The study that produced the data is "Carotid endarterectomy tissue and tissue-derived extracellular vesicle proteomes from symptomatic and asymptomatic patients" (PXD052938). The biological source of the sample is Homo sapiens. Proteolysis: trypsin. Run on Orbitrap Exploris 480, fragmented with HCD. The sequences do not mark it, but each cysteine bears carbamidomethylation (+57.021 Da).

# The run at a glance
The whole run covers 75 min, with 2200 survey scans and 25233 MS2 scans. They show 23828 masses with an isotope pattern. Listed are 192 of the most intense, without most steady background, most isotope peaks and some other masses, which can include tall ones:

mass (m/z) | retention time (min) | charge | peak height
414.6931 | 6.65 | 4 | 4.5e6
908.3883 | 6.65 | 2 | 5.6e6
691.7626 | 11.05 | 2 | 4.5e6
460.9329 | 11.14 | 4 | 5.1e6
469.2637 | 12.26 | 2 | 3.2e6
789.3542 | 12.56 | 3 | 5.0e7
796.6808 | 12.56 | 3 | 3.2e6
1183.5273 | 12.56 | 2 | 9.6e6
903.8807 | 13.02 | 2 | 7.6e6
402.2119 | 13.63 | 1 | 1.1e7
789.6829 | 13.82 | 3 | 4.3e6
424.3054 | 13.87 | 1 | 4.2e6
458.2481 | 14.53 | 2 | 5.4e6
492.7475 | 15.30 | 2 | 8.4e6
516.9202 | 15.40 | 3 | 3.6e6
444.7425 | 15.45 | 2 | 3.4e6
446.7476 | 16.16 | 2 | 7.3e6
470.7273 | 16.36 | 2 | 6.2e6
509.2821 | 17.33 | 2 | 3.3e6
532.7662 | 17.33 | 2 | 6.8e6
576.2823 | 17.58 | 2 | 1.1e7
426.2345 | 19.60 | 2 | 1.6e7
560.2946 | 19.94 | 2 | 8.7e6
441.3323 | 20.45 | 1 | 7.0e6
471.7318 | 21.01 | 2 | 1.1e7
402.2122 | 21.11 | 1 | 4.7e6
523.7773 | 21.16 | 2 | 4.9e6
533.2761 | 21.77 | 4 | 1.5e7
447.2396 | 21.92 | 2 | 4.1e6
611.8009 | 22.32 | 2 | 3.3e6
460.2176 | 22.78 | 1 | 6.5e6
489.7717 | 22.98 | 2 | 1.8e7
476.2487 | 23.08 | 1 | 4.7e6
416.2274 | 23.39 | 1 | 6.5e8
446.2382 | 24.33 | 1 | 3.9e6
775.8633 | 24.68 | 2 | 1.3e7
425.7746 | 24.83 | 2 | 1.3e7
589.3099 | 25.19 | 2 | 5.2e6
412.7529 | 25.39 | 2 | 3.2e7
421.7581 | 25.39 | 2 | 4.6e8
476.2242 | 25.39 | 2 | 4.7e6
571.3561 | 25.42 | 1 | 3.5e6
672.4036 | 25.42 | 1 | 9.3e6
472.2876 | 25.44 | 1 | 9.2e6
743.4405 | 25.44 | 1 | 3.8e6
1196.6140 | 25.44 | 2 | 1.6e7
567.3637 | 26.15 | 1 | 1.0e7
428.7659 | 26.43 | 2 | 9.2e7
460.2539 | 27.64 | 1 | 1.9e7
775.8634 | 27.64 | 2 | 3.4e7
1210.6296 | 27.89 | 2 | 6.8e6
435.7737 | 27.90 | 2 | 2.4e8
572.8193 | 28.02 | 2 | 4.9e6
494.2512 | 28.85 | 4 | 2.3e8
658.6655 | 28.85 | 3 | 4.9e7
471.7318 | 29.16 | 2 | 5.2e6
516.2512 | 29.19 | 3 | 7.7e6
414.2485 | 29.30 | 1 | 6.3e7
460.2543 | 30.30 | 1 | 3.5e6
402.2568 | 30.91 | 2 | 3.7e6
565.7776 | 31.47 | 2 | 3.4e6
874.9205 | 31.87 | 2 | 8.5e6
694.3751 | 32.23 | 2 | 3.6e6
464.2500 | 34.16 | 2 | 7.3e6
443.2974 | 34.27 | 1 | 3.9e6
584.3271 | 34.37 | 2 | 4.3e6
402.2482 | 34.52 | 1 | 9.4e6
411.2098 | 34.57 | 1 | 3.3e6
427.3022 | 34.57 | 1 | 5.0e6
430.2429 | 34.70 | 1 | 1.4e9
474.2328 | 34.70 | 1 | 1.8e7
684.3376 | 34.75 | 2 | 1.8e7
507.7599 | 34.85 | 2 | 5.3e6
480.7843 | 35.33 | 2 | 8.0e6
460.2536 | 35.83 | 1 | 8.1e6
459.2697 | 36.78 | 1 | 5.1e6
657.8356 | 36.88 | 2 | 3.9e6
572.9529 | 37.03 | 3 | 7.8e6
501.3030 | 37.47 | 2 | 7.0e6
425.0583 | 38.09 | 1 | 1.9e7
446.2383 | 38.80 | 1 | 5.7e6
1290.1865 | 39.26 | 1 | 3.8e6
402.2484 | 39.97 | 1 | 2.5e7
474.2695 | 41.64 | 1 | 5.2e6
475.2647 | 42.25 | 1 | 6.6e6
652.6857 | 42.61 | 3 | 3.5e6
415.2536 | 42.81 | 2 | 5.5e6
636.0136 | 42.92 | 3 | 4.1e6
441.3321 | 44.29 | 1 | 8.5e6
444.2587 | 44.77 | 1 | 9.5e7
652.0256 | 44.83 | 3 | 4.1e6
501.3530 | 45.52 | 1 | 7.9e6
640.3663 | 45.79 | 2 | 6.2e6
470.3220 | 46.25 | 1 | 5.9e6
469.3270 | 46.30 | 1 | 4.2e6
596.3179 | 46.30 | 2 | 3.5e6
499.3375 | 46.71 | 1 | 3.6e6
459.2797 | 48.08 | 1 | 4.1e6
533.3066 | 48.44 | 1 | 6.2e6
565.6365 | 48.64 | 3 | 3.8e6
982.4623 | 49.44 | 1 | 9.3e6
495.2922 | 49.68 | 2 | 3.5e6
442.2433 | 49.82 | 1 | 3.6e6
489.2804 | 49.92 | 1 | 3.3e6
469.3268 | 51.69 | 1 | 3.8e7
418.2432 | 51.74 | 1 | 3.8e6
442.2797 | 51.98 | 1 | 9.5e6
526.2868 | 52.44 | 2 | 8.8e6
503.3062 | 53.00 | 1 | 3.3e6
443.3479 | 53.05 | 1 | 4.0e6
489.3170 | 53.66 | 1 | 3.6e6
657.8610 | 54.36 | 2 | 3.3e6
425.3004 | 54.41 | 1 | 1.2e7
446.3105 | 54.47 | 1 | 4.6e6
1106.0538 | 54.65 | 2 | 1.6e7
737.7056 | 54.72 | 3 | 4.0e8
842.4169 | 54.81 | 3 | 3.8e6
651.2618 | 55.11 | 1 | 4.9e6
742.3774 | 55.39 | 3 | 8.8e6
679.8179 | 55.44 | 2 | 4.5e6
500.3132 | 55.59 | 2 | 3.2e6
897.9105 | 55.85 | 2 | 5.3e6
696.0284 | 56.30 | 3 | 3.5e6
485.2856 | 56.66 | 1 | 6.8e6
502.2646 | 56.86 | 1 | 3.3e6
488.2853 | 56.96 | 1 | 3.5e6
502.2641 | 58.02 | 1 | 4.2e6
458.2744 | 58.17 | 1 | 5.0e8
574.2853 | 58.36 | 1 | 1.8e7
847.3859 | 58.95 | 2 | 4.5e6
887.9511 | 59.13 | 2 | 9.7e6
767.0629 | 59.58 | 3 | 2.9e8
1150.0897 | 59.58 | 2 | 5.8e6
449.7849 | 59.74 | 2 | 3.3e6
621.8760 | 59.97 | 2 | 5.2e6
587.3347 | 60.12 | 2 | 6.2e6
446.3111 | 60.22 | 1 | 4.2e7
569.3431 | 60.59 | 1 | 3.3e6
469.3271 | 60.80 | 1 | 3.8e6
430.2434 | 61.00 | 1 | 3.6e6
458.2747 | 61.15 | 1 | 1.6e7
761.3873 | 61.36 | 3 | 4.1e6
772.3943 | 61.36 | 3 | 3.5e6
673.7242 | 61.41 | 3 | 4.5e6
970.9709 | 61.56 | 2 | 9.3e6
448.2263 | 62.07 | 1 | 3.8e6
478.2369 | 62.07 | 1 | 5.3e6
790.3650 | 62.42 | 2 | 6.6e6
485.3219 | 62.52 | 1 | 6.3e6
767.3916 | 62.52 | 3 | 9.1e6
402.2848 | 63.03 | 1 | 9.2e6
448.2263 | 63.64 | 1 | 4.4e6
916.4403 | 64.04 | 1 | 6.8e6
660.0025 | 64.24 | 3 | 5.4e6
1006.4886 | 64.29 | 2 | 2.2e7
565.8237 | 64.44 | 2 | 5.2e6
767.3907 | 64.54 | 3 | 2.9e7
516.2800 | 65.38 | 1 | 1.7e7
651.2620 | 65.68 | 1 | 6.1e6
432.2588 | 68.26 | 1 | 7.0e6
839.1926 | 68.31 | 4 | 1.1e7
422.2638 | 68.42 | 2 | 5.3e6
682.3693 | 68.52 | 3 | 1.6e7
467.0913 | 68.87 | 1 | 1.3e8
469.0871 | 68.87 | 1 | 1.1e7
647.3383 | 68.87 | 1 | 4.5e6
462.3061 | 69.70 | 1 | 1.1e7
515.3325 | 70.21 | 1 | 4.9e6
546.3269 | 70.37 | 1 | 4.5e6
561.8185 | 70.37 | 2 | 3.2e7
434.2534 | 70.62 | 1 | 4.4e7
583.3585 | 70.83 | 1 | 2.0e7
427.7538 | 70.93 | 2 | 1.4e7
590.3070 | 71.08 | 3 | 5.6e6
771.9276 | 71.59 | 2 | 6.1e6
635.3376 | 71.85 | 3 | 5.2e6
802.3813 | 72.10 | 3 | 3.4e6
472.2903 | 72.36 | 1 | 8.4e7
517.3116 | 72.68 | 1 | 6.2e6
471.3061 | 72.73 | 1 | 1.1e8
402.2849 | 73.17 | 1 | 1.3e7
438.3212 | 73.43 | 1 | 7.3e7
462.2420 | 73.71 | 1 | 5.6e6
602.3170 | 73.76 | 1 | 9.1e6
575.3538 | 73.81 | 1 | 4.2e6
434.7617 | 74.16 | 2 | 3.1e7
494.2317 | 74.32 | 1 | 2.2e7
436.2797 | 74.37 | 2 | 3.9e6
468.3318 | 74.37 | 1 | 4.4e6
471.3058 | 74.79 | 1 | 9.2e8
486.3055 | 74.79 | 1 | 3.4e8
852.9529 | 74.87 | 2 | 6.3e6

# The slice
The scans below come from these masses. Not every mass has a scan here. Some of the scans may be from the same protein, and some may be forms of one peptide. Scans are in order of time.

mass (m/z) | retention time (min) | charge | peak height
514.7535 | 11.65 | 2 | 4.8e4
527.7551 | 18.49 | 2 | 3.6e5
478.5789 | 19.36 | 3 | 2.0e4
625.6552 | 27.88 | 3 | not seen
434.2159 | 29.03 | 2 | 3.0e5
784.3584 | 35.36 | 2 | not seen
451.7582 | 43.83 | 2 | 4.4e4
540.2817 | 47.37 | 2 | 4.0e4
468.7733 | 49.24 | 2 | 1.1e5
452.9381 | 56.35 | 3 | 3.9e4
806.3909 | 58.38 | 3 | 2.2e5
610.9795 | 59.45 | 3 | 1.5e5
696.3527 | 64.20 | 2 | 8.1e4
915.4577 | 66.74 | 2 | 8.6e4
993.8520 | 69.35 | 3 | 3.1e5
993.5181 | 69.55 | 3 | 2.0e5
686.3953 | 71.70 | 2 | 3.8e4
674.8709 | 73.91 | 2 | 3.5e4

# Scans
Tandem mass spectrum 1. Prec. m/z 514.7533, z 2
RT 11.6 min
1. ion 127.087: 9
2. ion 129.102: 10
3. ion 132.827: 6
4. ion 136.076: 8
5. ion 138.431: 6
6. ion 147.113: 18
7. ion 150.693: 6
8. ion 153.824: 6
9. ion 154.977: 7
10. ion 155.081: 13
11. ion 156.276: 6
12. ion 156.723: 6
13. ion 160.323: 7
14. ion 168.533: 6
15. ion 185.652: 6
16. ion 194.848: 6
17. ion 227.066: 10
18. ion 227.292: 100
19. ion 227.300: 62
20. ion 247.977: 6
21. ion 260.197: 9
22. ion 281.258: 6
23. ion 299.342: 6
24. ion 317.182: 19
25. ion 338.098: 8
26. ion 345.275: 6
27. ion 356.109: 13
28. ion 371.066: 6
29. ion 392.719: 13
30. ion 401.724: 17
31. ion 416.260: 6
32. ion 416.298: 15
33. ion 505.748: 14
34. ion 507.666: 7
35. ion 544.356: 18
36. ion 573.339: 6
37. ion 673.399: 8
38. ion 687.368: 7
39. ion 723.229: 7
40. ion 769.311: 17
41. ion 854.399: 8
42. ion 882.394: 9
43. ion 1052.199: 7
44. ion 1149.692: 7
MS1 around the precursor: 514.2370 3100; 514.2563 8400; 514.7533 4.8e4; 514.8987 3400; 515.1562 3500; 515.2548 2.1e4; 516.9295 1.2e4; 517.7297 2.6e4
Ion assignments: 147.113 (y1 +K) | 260.197 (y2 +L) | 416.298 (y3 +R) | 544.356 (y4 +Q) | 673.399 (y5 +E) | 401.724 (y6++ +E) | 227.066 (b2 +[Gln->pyro-Glu]-QD) | 356.109 (b3 +E) | 769.311 (b6 +EQR) | 882.394 (b7 +L) | 129.102 (y1-H2O) | 392.719 (y6-H2O++) | 338.098 (b3-H2O) | 854.399 (a7) | 505.748 (parent-H2O++)
Matches: {"[Gln->pyro-Glu]-QDEEQRLK": 0.99}
Source protein: Calreticulin (CALR, P27797)

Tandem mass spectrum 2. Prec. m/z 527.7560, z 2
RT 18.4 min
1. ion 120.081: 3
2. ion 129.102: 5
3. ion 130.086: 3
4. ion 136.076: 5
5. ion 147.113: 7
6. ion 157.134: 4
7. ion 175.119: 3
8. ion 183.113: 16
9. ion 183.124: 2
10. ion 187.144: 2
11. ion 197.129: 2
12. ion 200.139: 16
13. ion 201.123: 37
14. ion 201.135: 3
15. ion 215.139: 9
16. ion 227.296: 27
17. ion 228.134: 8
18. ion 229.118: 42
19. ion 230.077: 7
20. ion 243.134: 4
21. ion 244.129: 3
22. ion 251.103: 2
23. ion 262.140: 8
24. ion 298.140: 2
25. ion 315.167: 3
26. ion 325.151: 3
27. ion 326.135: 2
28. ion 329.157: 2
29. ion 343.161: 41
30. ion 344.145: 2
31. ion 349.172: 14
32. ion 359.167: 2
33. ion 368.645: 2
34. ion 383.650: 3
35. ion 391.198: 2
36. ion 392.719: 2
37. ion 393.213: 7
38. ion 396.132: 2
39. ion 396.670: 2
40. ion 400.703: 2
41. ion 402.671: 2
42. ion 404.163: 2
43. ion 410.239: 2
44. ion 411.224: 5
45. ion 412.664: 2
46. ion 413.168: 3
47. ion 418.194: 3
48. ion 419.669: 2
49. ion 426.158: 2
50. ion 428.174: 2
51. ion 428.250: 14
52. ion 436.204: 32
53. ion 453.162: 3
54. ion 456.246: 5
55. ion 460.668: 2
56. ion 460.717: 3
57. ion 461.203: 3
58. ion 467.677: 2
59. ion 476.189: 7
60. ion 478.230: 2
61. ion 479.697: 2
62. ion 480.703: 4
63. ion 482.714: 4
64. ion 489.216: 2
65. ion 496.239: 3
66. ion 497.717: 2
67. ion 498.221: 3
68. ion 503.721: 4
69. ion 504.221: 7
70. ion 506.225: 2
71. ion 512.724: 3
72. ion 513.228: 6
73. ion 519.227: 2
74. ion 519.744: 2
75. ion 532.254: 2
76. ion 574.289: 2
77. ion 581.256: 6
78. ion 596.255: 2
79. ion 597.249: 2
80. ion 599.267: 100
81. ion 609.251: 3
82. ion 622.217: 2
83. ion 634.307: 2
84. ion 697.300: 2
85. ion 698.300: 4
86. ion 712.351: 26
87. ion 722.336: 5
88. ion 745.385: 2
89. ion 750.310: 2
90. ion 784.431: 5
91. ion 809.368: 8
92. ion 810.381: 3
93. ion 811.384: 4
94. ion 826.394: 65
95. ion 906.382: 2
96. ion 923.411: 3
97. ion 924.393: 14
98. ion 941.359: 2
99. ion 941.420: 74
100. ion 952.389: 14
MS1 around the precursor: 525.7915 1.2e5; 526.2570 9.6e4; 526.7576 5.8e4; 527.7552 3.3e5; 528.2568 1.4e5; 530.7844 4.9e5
Ion assignments: 147.113 (y1 +K) | 262.140 (y2 +D) | 349.172 (y3 +S) | 436.204 (y4 +S) | 599.267 (y5 +Y) | 712.351 (y6 +I) | 826.394 (y7 +N) | 941.420 (y8 +D) | 229.118 (b2 +LD) | 343.161 (b3 +N) | 456.246 (b4 +I) | 129.102 (y1-H2O) | 130.086 (y1-NH3) | 244.129 (y2-H2O) | 418.194 (y4-H2O) | 581.256 (y5-H2O) | 809.368 (y7-NH3) | 923.411 (y8-H2O) | 924.393 (y8-NH3) | 325.151 (b3-H2O) | 326.135 (b3-NH3) | 201.123 (a2) | 315.167 (a3) | 428.250 (a4) | 200.139 (NI-CO internal) | 228.134 (NI internal) | 230.077 (DN internal) | 251.103 (YS internal) | 391.198 (NIY internal) | 453.162 (YSSD internal) | 478.230 (NIYS internal) | 506.225 (DNIY internal) | 136.076 (imm(Y))
Matches: {"LDNIYSSDK": 0.99}
Source protein: Apolipoprotein B-100 (APOB, P04114)

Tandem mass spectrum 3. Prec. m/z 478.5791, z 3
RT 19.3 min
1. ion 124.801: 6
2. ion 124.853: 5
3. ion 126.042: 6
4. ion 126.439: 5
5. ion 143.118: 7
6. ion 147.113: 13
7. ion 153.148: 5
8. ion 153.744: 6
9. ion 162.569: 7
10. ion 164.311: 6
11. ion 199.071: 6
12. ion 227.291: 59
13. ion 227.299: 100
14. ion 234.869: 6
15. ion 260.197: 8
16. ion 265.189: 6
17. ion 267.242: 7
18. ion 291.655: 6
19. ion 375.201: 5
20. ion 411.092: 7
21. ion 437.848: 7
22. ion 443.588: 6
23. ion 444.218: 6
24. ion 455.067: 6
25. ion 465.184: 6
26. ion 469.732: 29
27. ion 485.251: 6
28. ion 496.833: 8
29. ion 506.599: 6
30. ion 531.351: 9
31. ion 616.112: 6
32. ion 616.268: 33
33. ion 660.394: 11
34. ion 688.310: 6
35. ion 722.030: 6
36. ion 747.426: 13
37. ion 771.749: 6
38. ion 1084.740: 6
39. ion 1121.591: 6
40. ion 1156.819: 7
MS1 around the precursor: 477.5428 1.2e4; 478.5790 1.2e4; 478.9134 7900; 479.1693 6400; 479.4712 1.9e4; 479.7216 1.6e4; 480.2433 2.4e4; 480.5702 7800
Ion assignments: 147.113 (y1 +K) | 260.197 (y2 +L) | 531.351 (y5 +SAL) | 660.394 (y6 +E) | 747.426 (y7 +S) | 444.218 (b4) | 616.268 (b6 +GD)
Matches: {"RDTAGDASESALLK": 0.99}
Source protein: Sodium/potassium-transporting ATPase subunit alpha-2 (ATP1A2, P50993)

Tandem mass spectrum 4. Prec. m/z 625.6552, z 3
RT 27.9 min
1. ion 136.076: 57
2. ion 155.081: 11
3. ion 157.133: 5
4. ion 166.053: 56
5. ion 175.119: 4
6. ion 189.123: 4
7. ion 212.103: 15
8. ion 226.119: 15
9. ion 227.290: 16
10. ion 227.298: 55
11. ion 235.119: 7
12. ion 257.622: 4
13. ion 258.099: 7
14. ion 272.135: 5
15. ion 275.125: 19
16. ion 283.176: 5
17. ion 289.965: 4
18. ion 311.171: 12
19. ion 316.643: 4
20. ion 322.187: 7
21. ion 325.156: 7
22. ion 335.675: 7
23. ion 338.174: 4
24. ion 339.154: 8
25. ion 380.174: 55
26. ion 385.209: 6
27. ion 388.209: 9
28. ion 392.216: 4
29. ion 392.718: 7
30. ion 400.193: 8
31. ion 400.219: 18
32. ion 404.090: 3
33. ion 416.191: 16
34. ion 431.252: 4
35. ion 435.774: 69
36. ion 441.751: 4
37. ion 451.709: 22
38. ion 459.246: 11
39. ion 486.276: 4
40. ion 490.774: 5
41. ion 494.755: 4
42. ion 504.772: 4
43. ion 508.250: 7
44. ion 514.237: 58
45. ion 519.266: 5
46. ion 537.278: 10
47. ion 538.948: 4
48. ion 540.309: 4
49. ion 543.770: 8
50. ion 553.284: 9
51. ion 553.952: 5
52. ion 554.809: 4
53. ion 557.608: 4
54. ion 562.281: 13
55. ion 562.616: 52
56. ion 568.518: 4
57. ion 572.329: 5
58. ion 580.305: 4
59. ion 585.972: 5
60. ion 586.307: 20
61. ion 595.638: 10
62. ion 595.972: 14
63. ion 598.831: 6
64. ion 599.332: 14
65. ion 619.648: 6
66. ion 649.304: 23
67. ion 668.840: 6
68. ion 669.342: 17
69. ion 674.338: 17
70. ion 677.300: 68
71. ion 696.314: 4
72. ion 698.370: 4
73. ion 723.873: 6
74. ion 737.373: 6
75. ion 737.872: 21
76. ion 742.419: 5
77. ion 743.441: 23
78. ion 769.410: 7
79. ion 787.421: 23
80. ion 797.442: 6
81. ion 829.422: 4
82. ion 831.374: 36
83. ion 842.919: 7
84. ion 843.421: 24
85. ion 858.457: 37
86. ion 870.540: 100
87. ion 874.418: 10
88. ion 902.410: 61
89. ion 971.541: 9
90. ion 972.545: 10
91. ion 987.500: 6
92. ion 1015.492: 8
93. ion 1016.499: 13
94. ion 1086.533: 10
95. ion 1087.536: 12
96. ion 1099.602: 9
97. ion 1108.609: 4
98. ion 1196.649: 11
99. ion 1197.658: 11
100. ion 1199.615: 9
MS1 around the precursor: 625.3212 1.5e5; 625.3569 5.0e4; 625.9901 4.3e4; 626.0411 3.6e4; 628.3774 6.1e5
Ion assignments: -
Matches: not identified

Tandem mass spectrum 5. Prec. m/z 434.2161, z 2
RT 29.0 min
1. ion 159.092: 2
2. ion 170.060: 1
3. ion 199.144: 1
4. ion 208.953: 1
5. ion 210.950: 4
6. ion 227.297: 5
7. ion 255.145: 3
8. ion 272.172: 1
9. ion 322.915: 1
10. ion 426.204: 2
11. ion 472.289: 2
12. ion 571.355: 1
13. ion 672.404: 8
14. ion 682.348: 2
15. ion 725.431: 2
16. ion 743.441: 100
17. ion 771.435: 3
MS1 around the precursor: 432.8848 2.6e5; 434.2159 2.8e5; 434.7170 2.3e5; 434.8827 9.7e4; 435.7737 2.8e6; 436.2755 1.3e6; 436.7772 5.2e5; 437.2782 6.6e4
Ion assignments: 272.172 (y2 +PR) | 682.348 (y5 +HCL) | 255.145 (y2-NH3)
Matches: {"QGHCLPR": 0.90}
Source protein: Extracellular matrix organizing protein FRAS1 (FRAS1, Q86XX4)

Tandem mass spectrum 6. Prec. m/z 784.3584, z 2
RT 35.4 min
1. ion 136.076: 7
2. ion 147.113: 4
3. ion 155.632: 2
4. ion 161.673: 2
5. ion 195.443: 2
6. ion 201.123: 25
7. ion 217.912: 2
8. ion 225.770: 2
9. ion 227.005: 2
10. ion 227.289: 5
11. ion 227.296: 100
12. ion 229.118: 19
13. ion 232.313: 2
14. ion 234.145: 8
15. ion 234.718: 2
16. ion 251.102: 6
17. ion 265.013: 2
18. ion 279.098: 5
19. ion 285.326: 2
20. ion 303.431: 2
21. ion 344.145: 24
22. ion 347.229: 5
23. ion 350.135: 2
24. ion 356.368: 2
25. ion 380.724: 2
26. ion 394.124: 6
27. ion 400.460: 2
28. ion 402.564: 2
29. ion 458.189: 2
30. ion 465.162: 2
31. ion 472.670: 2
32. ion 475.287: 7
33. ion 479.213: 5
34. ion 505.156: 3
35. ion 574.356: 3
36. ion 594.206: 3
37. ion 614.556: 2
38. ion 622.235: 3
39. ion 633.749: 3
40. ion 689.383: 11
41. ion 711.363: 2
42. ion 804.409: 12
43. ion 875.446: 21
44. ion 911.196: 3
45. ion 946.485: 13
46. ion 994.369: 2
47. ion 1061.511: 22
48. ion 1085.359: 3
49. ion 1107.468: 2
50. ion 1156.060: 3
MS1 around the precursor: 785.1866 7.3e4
Ion assignments: 147.113 (y1 +K) | 234.145 (y2 +S) | 347.229 (y3 +L) | 475.287 (y4 +Q) | 574.356 (y5 +V) | 689.383 (y6 +D) | 804.409 (y7 +D) | 875.446 (y8 +A) | 946.485 (y9 +A) | 1061.511 (y10 +D) | 229.118 (b2 +VE) | 344.145 (b3 +D) | 622.235 (b5 +YD) | 994.369 (b9) | 201.123 (a2) | 251.102 (DY-CO internal) | 279.098 (DY internal) | 350.135 (YDA internal) | 394.124 (DYD internal) | 458.189 (DDVQ internal) | 465.162 (DYDA internal) | 136.076 (imm(Y))
Matches: {"VEDYDAADDVQLSK": 0.99}
Source protein: Basal cell adhesion molecule (BCAM, P50895)

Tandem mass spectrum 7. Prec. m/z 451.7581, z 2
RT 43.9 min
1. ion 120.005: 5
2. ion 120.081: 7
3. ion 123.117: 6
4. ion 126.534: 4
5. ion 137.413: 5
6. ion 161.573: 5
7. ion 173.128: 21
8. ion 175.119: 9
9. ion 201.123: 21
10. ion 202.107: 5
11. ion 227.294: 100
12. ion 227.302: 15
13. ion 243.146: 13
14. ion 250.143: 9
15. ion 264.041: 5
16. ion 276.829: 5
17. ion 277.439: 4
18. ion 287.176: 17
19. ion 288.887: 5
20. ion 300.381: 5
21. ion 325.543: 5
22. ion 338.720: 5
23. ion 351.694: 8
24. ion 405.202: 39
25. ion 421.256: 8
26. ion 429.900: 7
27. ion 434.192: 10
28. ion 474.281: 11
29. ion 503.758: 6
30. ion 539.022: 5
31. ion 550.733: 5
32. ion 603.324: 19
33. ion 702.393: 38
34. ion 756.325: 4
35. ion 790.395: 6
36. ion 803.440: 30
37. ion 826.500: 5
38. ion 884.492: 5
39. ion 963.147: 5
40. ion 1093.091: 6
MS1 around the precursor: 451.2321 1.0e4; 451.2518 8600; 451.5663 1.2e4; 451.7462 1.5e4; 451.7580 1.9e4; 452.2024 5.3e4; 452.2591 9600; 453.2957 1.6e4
Ion assignments: 175.119 (y1 +R) | 474.281 (y3 +WL) | 603.324 (y4 +E) | 702.393 (y5 +V) | 803.440 (y6 +T) | 201.123 (b2 +VT) | 173.128 (a2)
Matches: {"VTVEWLR": 0.99}
Source protein: Left-right determination factor 2 (LEFTY2, O00292) (or a close relative)

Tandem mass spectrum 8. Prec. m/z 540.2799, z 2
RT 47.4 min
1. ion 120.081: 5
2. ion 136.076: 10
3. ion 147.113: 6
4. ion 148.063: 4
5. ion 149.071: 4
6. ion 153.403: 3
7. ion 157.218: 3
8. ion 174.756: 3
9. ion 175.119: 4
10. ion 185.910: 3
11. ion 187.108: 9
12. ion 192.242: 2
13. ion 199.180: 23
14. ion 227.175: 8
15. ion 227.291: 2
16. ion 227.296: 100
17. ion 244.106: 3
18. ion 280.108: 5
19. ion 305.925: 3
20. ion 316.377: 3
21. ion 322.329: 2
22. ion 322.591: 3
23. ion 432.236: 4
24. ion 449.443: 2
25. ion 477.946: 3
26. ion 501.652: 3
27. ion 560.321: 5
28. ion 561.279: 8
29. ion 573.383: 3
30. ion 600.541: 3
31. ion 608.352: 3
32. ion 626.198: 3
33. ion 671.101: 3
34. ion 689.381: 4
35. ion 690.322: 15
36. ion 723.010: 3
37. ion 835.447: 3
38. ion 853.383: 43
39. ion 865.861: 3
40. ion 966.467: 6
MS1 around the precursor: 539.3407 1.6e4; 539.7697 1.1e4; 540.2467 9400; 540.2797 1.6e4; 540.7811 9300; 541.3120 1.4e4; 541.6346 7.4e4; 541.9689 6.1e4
Ion assignments: 175.119 (y1 +R) | 432.236 (y3 +WA) | 561.279 (y4 +E) | 690.322 (y5 +E) | 853.383 (y6 +Y) | 966.467 (y7 +L) | 227.175 (b2 +LL) | 199.180 (a2) | 136.076 (imm(Y))
Matches: {"LLYEEWAR": 0.99}
Source protein: Anoctamin-1 (ANO1, Q5XXA6)

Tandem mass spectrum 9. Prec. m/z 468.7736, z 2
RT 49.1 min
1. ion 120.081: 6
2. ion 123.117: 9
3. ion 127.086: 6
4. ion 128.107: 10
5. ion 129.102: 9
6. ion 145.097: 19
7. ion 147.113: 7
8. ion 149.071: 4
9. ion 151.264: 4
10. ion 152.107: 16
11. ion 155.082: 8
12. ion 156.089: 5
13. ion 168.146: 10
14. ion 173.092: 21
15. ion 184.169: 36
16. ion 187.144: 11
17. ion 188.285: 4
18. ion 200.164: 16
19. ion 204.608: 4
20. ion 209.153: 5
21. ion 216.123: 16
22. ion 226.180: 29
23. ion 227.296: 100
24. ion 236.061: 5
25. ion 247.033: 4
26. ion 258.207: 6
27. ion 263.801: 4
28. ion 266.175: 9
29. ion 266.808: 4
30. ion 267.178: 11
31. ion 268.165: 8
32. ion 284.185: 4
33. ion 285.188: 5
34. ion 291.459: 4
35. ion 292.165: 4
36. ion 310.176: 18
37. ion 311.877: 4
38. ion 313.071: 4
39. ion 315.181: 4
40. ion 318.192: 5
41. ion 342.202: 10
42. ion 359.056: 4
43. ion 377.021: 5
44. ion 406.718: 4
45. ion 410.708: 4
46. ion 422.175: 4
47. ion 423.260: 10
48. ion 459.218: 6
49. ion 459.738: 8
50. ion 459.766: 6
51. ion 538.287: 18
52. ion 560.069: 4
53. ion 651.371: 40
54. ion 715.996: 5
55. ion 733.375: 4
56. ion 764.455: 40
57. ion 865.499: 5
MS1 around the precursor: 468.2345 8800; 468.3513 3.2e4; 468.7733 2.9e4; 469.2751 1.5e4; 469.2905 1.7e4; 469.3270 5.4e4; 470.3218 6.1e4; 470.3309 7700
Ion assignments: 147.113 (y1 +K) | 310.176 (y2 +Y) | 423.260 (y3 +I) | 538.287 (y4 +D) | 651.371 (y5 +L) | 764.455 (y6 +L) | 865.499 (y7 +T) | 173.092 (b2 +AT) | 129.102 (y1-H2O) | 292.165 (y2-H2O) | 155.082 (b2-H2O) | 268.165 (b3-H2O) | 145.097 (a2) | 459.766 (parent-H2O++) | 342.202 (LLD internal)
Matches: {"ATLLDIYK": 0.99}
Source protein: Complement C5 (C5, P01031)

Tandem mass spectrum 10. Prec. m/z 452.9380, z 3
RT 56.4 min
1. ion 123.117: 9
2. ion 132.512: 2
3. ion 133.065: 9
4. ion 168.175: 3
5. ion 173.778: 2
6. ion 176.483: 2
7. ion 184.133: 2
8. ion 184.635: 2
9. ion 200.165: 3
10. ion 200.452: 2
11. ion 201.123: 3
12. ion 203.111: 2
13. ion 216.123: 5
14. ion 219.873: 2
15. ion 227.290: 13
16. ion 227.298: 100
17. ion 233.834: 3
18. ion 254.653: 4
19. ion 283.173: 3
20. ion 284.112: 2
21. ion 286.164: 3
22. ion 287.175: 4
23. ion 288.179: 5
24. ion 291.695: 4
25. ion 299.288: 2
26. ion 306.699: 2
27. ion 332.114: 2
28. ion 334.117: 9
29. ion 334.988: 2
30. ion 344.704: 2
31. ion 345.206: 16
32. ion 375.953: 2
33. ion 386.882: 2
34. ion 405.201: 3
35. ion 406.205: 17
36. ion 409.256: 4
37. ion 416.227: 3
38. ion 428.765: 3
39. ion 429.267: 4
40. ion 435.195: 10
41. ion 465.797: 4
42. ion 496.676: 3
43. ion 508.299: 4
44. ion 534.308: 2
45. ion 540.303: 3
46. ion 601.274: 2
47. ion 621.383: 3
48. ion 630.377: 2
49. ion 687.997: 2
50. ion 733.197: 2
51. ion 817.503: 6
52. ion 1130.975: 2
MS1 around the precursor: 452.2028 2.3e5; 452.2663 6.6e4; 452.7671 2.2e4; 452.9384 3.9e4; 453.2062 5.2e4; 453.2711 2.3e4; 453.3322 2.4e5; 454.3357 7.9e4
Ion assignments: 508.299 (y4) | 254.653 (y4++) | 621.383 (y5 +L) | 817.503 (y7 +PV) | 409.256 (y7++) | 465.797 (y8++ +L) | 630.377 (y11++ +SLE) | 540.303 (b5)
Matches: {"PSLELPVLHVPR": 0.70}
Source protein: Apolipoprotein B-100 (APOB, P04114), if the peptide is right

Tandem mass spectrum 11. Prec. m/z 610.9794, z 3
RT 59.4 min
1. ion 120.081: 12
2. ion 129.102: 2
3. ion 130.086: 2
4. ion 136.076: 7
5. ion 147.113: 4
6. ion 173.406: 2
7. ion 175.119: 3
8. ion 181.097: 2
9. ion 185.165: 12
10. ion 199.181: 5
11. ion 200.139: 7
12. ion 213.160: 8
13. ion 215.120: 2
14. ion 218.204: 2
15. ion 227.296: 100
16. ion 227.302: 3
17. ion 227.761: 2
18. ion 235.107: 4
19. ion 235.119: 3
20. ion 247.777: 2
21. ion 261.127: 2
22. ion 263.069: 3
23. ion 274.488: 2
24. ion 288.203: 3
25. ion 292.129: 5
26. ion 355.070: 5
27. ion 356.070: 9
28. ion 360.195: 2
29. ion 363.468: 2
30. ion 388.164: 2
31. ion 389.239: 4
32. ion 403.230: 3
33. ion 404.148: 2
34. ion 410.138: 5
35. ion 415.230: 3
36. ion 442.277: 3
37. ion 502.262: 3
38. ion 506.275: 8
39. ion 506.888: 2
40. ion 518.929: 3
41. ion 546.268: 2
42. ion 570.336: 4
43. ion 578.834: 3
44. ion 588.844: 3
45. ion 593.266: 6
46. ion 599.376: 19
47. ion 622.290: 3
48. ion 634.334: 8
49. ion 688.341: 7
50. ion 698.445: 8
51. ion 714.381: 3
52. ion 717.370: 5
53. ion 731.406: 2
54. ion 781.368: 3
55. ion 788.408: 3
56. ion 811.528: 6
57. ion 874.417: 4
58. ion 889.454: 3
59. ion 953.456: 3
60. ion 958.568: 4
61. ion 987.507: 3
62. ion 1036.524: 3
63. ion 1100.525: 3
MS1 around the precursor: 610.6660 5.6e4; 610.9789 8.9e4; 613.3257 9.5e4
Ion assignments: 175.119 (y1 +R) | 288.203 (y2 +I) | 506.275 (y4 +AM[Oxidation]) | 634.334 (y5 +Q) | 781.368 (y6 +M[Oxidation]) | 953.456 (y8 +TA) | 1100.525 (y9 +F) | 213.160 (b2 +LV) | 731.406 (b6) | 442.277 (y4-CH4SO) | 570.336 (y5-CH4SO) | 717.370 (y6-CH4SO) | 788.408 (y7-CH4SO) | 889.454 (y8-CH4SO) | 1036.524 (y9-CH4SO) | 714.381 (b6-NH3) | 185.165 (a2) | 120.081 (imm(F)) | 136.076 (imm(Y))
Matches: {"LVYQNIFTAM[Oxidation]QAM[Oxidation]IR": 0.99}
Source protein: Guanine nucleotide-binding protein G(q) subunit alpha (GNAQ, P50148) (or a close relative)

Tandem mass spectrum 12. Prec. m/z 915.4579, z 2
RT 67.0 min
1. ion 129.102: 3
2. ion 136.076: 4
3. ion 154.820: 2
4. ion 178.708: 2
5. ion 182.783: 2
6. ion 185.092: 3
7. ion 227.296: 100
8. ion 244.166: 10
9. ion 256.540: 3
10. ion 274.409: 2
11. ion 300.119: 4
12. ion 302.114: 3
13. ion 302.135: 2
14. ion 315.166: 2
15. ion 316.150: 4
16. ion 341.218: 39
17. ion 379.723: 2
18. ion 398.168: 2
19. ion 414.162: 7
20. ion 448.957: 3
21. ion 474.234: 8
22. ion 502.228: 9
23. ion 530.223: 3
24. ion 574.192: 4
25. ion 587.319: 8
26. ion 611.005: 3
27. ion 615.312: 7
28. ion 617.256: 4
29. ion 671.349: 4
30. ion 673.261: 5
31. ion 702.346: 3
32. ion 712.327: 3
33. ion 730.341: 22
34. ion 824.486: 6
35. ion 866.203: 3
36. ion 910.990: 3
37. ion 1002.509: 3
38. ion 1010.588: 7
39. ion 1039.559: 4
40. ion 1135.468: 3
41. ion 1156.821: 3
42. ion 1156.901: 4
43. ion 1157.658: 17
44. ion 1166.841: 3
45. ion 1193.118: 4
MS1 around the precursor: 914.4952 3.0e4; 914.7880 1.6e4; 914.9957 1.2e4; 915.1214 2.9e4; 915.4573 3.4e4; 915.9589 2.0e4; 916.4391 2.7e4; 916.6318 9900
Ion assignments: 244.166 (y2 +PK) | 341.218 (y3 +P) | 824.486 (y7) | 1010.588 (y9 +SV) | 1157.658 (y10 +F) | 185.092 (b2 +PS) | 300.119 (b3 +D) | 414.162 (b4 +N) | 574.192 (b5 +C) | 673.261 (b6 +V) | 1135.468 (b10) | 129.102 (y1-H2O) | 316.150 (SVE internal)
Matches: {"PSDNCVFSVELQLPPK": 0.99}
Source protein: Amine oxidase [copper-containing] 3 (AOC3, Q16853)

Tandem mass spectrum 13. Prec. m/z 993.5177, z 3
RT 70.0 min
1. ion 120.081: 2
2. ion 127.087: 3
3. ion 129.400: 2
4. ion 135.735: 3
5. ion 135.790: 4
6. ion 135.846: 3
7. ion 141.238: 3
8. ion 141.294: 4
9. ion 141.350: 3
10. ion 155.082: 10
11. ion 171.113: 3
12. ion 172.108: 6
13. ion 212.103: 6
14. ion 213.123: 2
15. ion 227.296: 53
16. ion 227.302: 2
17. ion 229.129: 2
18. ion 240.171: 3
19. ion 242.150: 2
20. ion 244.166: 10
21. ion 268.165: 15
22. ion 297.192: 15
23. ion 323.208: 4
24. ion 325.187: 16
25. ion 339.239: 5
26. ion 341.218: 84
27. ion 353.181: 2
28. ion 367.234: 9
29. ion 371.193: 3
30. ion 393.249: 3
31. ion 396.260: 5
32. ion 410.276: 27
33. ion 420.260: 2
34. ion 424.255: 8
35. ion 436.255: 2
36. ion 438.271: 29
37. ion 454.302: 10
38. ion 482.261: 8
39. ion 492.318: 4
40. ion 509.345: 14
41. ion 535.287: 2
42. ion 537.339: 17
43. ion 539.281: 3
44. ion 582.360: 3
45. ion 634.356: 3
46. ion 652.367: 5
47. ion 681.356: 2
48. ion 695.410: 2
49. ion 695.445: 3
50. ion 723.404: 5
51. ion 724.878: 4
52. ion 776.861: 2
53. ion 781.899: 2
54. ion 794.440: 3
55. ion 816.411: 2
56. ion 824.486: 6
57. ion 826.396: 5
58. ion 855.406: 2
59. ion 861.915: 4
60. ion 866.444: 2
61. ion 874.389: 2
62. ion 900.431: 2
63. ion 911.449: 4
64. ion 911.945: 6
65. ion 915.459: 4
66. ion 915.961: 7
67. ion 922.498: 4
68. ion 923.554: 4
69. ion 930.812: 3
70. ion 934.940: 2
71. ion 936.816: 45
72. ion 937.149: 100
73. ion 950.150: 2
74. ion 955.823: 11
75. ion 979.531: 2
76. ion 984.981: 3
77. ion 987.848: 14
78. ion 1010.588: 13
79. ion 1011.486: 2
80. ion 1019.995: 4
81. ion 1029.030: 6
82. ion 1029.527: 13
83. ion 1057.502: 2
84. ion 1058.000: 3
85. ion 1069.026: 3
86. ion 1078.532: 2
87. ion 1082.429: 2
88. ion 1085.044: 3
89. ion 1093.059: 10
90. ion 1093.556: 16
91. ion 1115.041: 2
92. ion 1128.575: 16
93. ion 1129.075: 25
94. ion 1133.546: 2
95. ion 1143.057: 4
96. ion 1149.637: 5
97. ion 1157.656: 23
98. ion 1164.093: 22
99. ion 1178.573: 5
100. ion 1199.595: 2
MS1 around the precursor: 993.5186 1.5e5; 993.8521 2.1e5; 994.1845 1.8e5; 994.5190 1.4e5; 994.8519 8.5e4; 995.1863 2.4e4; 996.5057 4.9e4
Against scan 12, this peptide measures about 1148.63 Da heavier. Recurring here: that scan's y2, y3, y7, y9 and y10.
Ion assignments: 244.166 (y2 +PK) | 341.218 (y3 +P) | 454.302 (y4 +L) | 582.360 (y5 +Q) | 695.445 (y6 +L) | 824.486 (y7 +E) | 923.554 (y8 +V) | 1010.588 (y9 +S) | 1157.656 (y10 +F) | 915.459 (y16++) | 1029.030 (y18++ +AR) | 1093.059 (y19++ +Q) | 1128.575 (y20++ +A) | 1164.093 (y21++ +A) | 936.816 (y26+++) | 955.823 (y27+++ +G) | 171.113 (b2 +LG) | 268.165 (b3 +P) | 325.187 (b4 +G) | 438.271 (b5 +L) | 537.339 (b6 +V) | 652.367 (b7 +D) | 723.404 (b8 +A) | 794.440 (b9 +A) | 922.498 (b10 +Q) | 1149.637 (b12 +AR) | 724.878 (b15++ +PSD) | 781.899 (b16++ +N) | 861.915 (b17++ +C) | 911.449 (b18++ +V) | 984.981 (b19++ +F) | 323.208 (y3-H2O) | 420.260 (b5-H2O) | 634.356 (b7-H2O) | 1019.995 (b20-NH3++) | 1069.026 (b21-H2O++) | 1133.546 (b22-H2O++) | 240.171 (a3) | 297.192 (a4) | 410.276 (a5) | 509.345 (a6) | 695.410 (a8) | 987.848 (parent-NH3+++) | 127.087 (GP-CO internal) | 155.082 (GP internal) | 212.103 (GPG internal) | 242.150 (LQ internal) | 353.181 (ELQ-H2O internal) | 367.234 (PGLV internal) | 371.193 (ELQ internal) | 436.255 (QLPP internal) | 482.261 (PGLVD internal) | 120.081 (imm(F)) | 911.945 (b18++ M+1) | 915.961 (y16++ M+1) | 937.149 (y26+++ M+1) | 1029.527 (y18++ M+1) | 1093.556 (y19++ M+1) | 1129.075 (y20++ M+1)
Matches: {"LGPGLVDAAQARPSDNCVFSVELQLPPK": 0.99}
Source protein: Amine oxidase [copper-containing] 3 (AOC3, Q16853)

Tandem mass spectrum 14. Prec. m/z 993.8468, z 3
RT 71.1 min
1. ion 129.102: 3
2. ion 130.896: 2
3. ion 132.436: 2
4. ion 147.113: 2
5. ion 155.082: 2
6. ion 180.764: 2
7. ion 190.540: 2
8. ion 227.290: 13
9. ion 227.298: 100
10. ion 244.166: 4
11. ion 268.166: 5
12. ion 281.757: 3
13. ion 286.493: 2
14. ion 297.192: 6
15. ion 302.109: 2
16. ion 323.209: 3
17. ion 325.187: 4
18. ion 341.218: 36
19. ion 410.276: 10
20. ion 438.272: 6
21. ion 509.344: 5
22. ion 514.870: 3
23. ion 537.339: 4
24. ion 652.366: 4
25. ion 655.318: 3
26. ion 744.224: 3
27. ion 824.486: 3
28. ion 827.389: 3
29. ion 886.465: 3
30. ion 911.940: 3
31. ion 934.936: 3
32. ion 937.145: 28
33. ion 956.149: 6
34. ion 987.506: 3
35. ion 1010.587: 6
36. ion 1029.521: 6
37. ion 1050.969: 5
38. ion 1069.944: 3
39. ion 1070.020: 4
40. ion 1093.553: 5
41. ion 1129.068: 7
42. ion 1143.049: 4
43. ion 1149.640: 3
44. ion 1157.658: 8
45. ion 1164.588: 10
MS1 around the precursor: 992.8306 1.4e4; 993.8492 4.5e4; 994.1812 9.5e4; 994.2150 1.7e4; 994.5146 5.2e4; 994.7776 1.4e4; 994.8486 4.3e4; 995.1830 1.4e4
Against scan 13, this peptide measures about 0.99 Da heavier. Recurring here: that scan's b6, b7, b12, y2, y3, y7, y9 and y10. Shifted by that mass, divided by the ion's charge: scan 13's b18++ to 911.940, y18++ to 1029.521, y19++ to 1093.553, y20++ to 1129.068, y21++ to 1164.588.
Ion assignments: 147.113 (y1 +K) | 244.166 (y2 +P) | 341.218 (y3 +P) | 824.486 (y7) | 1010.587 (y9 +SV) | 1157.658 (y10 +F) | 1029.521 (y18++) | 1093.553 (y19++ +Q) | 1129.068 (y20++ +A) | 1164.588 (y21++ +A) | 937.145 (y26+++) | 956.149 (y27+++ +G) | 268.166 (b3 +LGP) | 325.187 (b4 +G) | 438.272 (b5 +L) | 537.339 (b6 +V) | 652.366 (b7 +D) | 1149.640 (b12) | 911.940 (b18++) | 1143.049 (b22++) | 129.102 (y1-H2O) | 323.209 (y3-H2O) | 1070.020 (b21-NH3++) | 297.192 (a4) | 410.276 (a5) | 509.344 (a6)
Matches: {"LGPGLVDAAQARPSDN[Deamidated]CVFSVELQLPPK": 0.90}
Source protein: Amine oxidase [copper-containing] 3 (AOC3, Q16853)

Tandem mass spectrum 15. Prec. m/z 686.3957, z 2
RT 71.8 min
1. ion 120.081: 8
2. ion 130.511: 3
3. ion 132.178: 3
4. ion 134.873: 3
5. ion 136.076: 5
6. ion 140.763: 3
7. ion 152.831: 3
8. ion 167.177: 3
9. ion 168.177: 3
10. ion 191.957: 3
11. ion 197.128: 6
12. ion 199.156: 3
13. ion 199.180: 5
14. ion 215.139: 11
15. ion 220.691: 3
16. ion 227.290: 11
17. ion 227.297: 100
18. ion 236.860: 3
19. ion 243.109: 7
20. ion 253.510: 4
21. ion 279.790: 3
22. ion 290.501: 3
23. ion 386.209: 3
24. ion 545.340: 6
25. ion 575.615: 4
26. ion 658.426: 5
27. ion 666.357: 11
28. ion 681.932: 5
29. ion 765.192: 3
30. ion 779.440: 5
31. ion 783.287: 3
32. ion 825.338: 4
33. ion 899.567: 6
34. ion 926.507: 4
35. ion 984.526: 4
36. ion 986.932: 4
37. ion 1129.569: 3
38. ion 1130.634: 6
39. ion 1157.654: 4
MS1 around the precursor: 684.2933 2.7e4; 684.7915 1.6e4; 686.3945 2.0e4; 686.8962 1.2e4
Ion assignments: 545.340 (y5) | 658.426 (y6 +L) | 899.567 (y8 +QL) | 1157.654 (y10 +EE) | 215.139 (b2 +LT) | 197.128 (b2-H2O)
Matches: {"LTEEQLLGSLLR": 0.85}
Source protein: Left-right determination factor 2 (LEFTY2, O00292)

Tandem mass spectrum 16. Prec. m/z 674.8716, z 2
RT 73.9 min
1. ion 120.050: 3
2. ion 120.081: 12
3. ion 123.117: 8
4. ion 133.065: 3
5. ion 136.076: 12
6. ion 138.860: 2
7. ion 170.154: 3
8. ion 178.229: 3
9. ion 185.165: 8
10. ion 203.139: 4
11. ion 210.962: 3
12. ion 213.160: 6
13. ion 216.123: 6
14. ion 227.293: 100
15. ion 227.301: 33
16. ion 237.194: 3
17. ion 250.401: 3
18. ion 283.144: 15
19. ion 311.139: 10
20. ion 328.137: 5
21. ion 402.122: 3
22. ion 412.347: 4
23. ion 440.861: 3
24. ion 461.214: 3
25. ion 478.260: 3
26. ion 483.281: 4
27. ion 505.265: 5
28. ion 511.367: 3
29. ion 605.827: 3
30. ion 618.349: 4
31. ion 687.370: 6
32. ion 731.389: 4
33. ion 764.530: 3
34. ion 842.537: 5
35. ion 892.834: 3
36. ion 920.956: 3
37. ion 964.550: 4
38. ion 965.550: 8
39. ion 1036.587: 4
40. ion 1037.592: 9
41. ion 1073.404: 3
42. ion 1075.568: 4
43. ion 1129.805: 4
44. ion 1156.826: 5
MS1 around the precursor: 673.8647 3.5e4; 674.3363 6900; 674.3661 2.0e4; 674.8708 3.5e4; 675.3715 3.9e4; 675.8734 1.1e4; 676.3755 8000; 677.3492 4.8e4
Ion assignments: 203.139 (y2 +LA) | 731.389 (y7) | 213.160 (b2 +LV) | 505.265 (b4 +YE) | 618.349 (b5 +I) | 1075.568 (b9) | 687.370 (b6-H2O) | 185.165 (a2) | 136.076 (imm(Y))
Matches: {"LVYEISLQEALA": 0.85}
Source protein: Amine oxidase [copper-containing] 3 (AOC3, Q16853)

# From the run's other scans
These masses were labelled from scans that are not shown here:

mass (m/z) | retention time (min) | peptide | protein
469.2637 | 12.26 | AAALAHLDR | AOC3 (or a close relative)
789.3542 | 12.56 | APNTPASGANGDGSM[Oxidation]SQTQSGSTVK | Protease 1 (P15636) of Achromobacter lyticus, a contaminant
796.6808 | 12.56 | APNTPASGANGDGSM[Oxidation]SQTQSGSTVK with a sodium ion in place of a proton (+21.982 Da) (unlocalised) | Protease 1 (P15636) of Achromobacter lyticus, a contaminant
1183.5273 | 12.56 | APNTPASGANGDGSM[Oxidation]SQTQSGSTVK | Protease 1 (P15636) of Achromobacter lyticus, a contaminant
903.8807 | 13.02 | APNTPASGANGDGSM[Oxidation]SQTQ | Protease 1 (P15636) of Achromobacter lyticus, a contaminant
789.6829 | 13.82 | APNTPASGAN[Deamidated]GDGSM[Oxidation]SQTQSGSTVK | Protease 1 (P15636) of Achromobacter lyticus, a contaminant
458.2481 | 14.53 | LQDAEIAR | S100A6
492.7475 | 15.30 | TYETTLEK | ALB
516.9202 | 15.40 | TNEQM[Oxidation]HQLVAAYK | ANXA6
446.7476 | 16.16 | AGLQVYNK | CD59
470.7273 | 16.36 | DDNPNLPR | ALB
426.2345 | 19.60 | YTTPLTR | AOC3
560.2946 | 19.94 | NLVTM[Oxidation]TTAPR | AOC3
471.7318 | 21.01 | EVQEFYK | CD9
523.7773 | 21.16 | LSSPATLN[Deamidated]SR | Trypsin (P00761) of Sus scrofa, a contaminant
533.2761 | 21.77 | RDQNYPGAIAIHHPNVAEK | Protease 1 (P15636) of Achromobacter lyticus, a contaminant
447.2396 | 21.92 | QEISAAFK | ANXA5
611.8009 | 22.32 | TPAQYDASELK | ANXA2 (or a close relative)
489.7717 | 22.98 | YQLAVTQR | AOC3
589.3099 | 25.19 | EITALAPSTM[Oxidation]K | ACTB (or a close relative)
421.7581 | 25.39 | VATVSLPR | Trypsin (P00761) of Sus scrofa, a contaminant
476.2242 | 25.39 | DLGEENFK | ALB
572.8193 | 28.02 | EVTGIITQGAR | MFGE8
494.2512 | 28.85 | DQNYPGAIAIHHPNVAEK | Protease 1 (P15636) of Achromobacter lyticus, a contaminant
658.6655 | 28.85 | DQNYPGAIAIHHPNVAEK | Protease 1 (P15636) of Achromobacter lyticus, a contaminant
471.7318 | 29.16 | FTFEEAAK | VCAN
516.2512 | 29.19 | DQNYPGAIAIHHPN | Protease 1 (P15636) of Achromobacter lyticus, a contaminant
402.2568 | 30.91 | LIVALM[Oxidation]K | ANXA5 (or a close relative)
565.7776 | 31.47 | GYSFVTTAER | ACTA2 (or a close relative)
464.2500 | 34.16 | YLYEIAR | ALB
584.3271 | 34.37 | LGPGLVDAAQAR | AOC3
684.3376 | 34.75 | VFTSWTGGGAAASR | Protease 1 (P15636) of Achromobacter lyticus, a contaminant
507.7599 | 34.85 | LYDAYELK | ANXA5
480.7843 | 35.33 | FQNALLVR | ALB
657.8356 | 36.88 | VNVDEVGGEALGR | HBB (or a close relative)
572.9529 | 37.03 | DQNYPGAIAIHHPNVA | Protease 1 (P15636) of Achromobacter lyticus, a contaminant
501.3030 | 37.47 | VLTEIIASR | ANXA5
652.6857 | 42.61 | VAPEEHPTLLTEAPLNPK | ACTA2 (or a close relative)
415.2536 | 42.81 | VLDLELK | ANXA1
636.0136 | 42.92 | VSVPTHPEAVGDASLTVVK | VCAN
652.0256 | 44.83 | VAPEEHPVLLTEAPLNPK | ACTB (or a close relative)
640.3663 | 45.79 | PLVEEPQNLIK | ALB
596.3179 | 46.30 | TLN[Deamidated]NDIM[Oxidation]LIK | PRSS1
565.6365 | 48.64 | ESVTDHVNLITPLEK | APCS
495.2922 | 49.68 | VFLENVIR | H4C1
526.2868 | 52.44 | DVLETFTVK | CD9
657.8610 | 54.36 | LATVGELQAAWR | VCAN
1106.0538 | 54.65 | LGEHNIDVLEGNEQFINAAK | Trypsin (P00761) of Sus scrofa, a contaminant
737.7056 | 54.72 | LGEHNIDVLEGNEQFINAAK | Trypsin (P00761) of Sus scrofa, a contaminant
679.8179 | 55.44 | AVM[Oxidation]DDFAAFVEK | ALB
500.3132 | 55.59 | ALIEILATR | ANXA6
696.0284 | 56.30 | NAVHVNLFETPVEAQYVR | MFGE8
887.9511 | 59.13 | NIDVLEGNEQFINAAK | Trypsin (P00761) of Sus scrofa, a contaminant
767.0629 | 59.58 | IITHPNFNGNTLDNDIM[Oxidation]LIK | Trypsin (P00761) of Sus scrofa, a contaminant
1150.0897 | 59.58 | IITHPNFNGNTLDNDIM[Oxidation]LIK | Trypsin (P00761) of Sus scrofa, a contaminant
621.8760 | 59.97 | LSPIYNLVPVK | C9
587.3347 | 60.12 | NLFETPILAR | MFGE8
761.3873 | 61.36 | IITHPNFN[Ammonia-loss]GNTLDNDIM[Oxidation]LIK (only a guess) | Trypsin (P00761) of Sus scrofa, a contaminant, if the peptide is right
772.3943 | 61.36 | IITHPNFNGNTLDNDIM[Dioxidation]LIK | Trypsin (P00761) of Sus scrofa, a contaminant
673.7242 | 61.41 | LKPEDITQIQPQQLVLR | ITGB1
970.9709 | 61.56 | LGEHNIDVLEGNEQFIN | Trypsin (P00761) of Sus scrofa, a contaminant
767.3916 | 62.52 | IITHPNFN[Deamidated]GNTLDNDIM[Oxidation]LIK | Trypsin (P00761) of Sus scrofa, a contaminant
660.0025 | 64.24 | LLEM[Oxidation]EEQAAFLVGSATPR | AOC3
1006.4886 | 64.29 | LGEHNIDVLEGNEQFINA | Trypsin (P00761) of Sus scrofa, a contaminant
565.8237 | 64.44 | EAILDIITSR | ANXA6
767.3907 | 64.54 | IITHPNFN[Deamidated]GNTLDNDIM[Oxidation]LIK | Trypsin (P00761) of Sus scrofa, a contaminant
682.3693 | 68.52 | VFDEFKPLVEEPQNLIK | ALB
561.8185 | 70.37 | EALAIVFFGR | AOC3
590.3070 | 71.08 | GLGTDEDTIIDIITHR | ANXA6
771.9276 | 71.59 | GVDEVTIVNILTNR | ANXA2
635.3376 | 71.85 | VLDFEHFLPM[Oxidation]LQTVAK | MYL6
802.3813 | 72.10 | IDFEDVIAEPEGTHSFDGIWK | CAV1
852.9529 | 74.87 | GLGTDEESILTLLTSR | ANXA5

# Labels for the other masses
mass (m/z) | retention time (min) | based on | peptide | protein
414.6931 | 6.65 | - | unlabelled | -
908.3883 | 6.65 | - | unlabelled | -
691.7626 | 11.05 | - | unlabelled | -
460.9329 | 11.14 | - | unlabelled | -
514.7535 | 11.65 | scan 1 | [Gln->pyro-Glu]-QDEEQRLK | CALR
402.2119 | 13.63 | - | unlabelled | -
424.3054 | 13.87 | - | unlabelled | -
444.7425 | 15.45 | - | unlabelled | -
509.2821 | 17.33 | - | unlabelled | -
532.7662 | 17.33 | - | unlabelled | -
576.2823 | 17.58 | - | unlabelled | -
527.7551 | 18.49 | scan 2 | LDNIYSSDK | APOB
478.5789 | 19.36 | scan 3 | RDTAGDASESALLK | ATP1A2
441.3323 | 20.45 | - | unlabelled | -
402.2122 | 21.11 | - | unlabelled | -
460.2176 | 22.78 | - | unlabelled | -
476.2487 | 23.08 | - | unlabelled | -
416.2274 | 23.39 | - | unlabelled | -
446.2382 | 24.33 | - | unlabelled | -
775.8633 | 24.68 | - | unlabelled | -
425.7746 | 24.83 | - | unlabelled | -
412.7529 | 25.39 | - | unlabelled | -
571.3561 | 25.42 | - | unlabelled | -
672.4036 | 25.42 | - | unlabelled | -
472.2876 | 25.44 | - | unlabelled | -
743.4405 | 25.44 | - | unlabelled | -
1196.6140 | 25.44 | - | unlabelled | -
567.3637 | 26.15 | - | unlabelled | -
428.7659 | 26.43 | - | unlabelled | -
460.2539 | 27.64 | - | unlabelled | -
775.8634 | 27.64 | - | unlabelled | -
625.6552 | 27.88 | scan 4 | unlabelled | -
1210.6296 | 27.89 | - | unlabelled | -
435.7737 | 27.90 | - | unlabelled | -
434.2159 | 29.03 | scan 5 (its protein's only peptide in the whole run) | QGHCLPR | FRAS1 (rests on one peptide)
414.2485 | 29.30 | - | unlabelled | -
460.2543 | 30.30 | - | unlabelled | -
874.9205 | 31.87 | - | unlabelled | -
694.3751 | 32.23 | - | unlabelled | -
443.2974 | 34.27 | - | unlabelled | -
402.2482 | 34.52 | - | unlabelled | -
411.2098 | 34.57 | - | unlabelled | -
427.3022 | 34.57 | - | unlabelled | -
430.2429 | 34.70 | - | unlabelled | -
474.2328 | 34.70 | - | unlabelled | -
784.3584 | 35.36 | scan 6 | VEDYDAADDVQLSK | BCAM
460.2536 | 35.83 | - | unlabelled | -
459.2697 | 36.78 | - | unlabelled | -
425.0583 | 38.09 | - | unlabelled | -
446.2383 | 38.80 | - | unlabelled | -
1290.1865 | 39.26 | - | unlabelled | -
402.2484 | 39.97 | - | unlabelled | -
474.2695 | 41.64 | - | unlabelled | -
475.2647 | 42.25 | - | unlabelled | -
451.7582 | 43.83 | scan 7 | VTVEWLR | LEFTY2 (or a close relative)
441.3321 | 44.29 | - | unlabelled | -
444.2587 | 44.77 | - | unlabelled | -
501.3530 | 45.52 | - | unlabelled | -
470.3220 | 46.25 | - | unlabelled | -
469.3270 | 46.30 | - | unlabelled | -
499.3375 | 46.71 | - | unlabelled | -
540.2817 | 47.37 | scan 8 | LLYEEWAR | ANO1
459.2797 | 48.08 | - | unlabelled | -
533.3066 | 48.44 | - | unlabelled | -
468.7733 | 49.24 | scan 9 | ATLLDIYK | C5
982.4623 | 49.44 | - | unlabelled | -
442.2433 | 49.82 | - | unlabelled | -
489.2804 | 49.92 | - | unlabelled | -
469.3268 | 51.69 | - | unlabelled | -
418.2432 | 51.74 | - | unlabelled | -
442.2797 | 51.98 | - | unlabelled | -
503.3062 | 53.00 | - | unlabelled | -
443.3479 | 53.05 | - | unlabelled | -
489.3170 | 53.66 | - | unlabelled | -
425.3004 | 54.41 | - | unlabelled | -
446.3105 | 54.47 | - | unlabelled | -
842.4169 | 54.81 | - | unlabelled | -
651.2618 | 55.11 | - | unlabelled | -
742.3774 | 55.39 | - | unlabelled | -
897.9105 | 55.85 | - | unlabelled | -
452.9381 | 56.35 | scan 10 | PSLELPVLHVPR (uncertain) | APOB, if the peptide is right
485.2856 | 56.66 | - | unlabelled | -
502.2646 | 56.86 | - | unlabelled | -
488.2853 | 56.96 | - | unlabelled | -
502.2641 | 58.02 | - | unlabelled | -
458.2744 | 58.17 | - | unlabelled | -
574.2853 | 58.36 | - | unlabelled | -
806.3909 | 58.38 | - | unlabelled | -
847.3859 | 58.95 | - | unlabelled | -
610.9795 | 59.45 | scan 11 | LVYQNIFTAM[Oxidation]QAM[Oxidation]IR | GNAQ (or a close relative)
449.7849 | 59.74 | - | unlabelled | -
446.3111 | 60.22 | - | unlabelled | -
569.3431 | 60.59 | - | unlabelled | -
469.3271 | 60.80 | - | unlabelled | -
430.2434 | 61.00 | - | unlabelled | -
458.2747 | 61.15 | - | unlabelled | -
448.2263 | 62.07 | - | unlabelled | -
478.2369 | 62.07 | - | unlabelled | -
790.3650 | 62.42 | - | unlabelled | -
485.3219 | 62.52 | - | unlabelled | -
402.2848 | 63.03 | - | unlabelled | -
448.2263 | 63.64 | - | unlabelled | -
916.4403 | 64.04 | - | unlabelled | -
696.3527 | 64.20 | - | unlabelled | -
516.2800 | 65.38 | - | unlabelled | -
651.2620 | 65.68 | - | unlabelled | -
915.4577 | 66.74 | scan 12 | PSDNCVFSVELQLPPK | AOC3
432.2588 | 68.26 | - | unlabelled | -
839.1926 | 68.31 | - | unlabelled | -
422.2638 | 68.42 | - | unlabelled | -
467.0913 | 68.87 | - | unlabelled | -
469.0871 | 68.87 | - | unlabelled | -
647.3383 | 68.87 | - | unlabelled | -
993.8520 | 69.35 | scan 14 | LGPGLVDAAQARPSDN[Deamidated]CVFSVELQLPPK | AOC3
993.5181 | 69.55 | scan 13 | LGPGLVDAAQARPSDNCVFSVELQLPPK | AOC3
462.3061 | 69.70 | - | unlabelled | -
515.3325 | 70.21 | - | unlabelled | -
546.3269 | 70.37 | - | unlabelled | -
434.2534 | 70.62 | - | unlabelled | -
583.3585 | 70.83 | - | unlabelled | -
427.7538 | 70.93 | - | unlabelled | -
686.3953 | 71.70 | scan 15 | LTEEQLLGSLLR | LEFTY2
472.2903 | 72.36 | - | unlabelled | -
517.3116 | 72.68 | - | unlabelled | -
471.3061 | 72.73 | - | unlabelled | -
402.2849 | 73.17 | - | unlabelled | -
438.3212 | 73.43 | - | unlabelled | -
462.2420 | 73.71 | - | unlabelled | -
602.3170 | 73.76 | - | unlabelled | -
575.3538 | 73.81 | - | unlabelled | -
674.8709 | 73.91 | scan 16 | LVYEISLQEALA | AOC3
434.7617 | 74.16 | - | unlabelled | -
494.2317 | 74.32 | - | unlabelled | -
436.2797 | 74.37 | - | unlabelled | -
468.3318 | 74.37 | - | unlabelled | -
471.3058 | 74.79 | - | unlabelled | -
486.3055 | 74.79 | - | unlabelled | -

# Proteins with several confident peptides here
- Scans 7 and 15: 2 peptides of Left-right determination factor 2 (LEFTY2, O00292). These scans cover residues 22-33 and 145-151 of its 366 residues. 1 of the peptides could also come from a close relative.
- Scans 12, 13, 14 and 16: 3 peptides of Amine oxidase [copper-containing] 3 (AOC3, Q16853). These scans cover residues 79-106 and 359-370 of its 763 residues.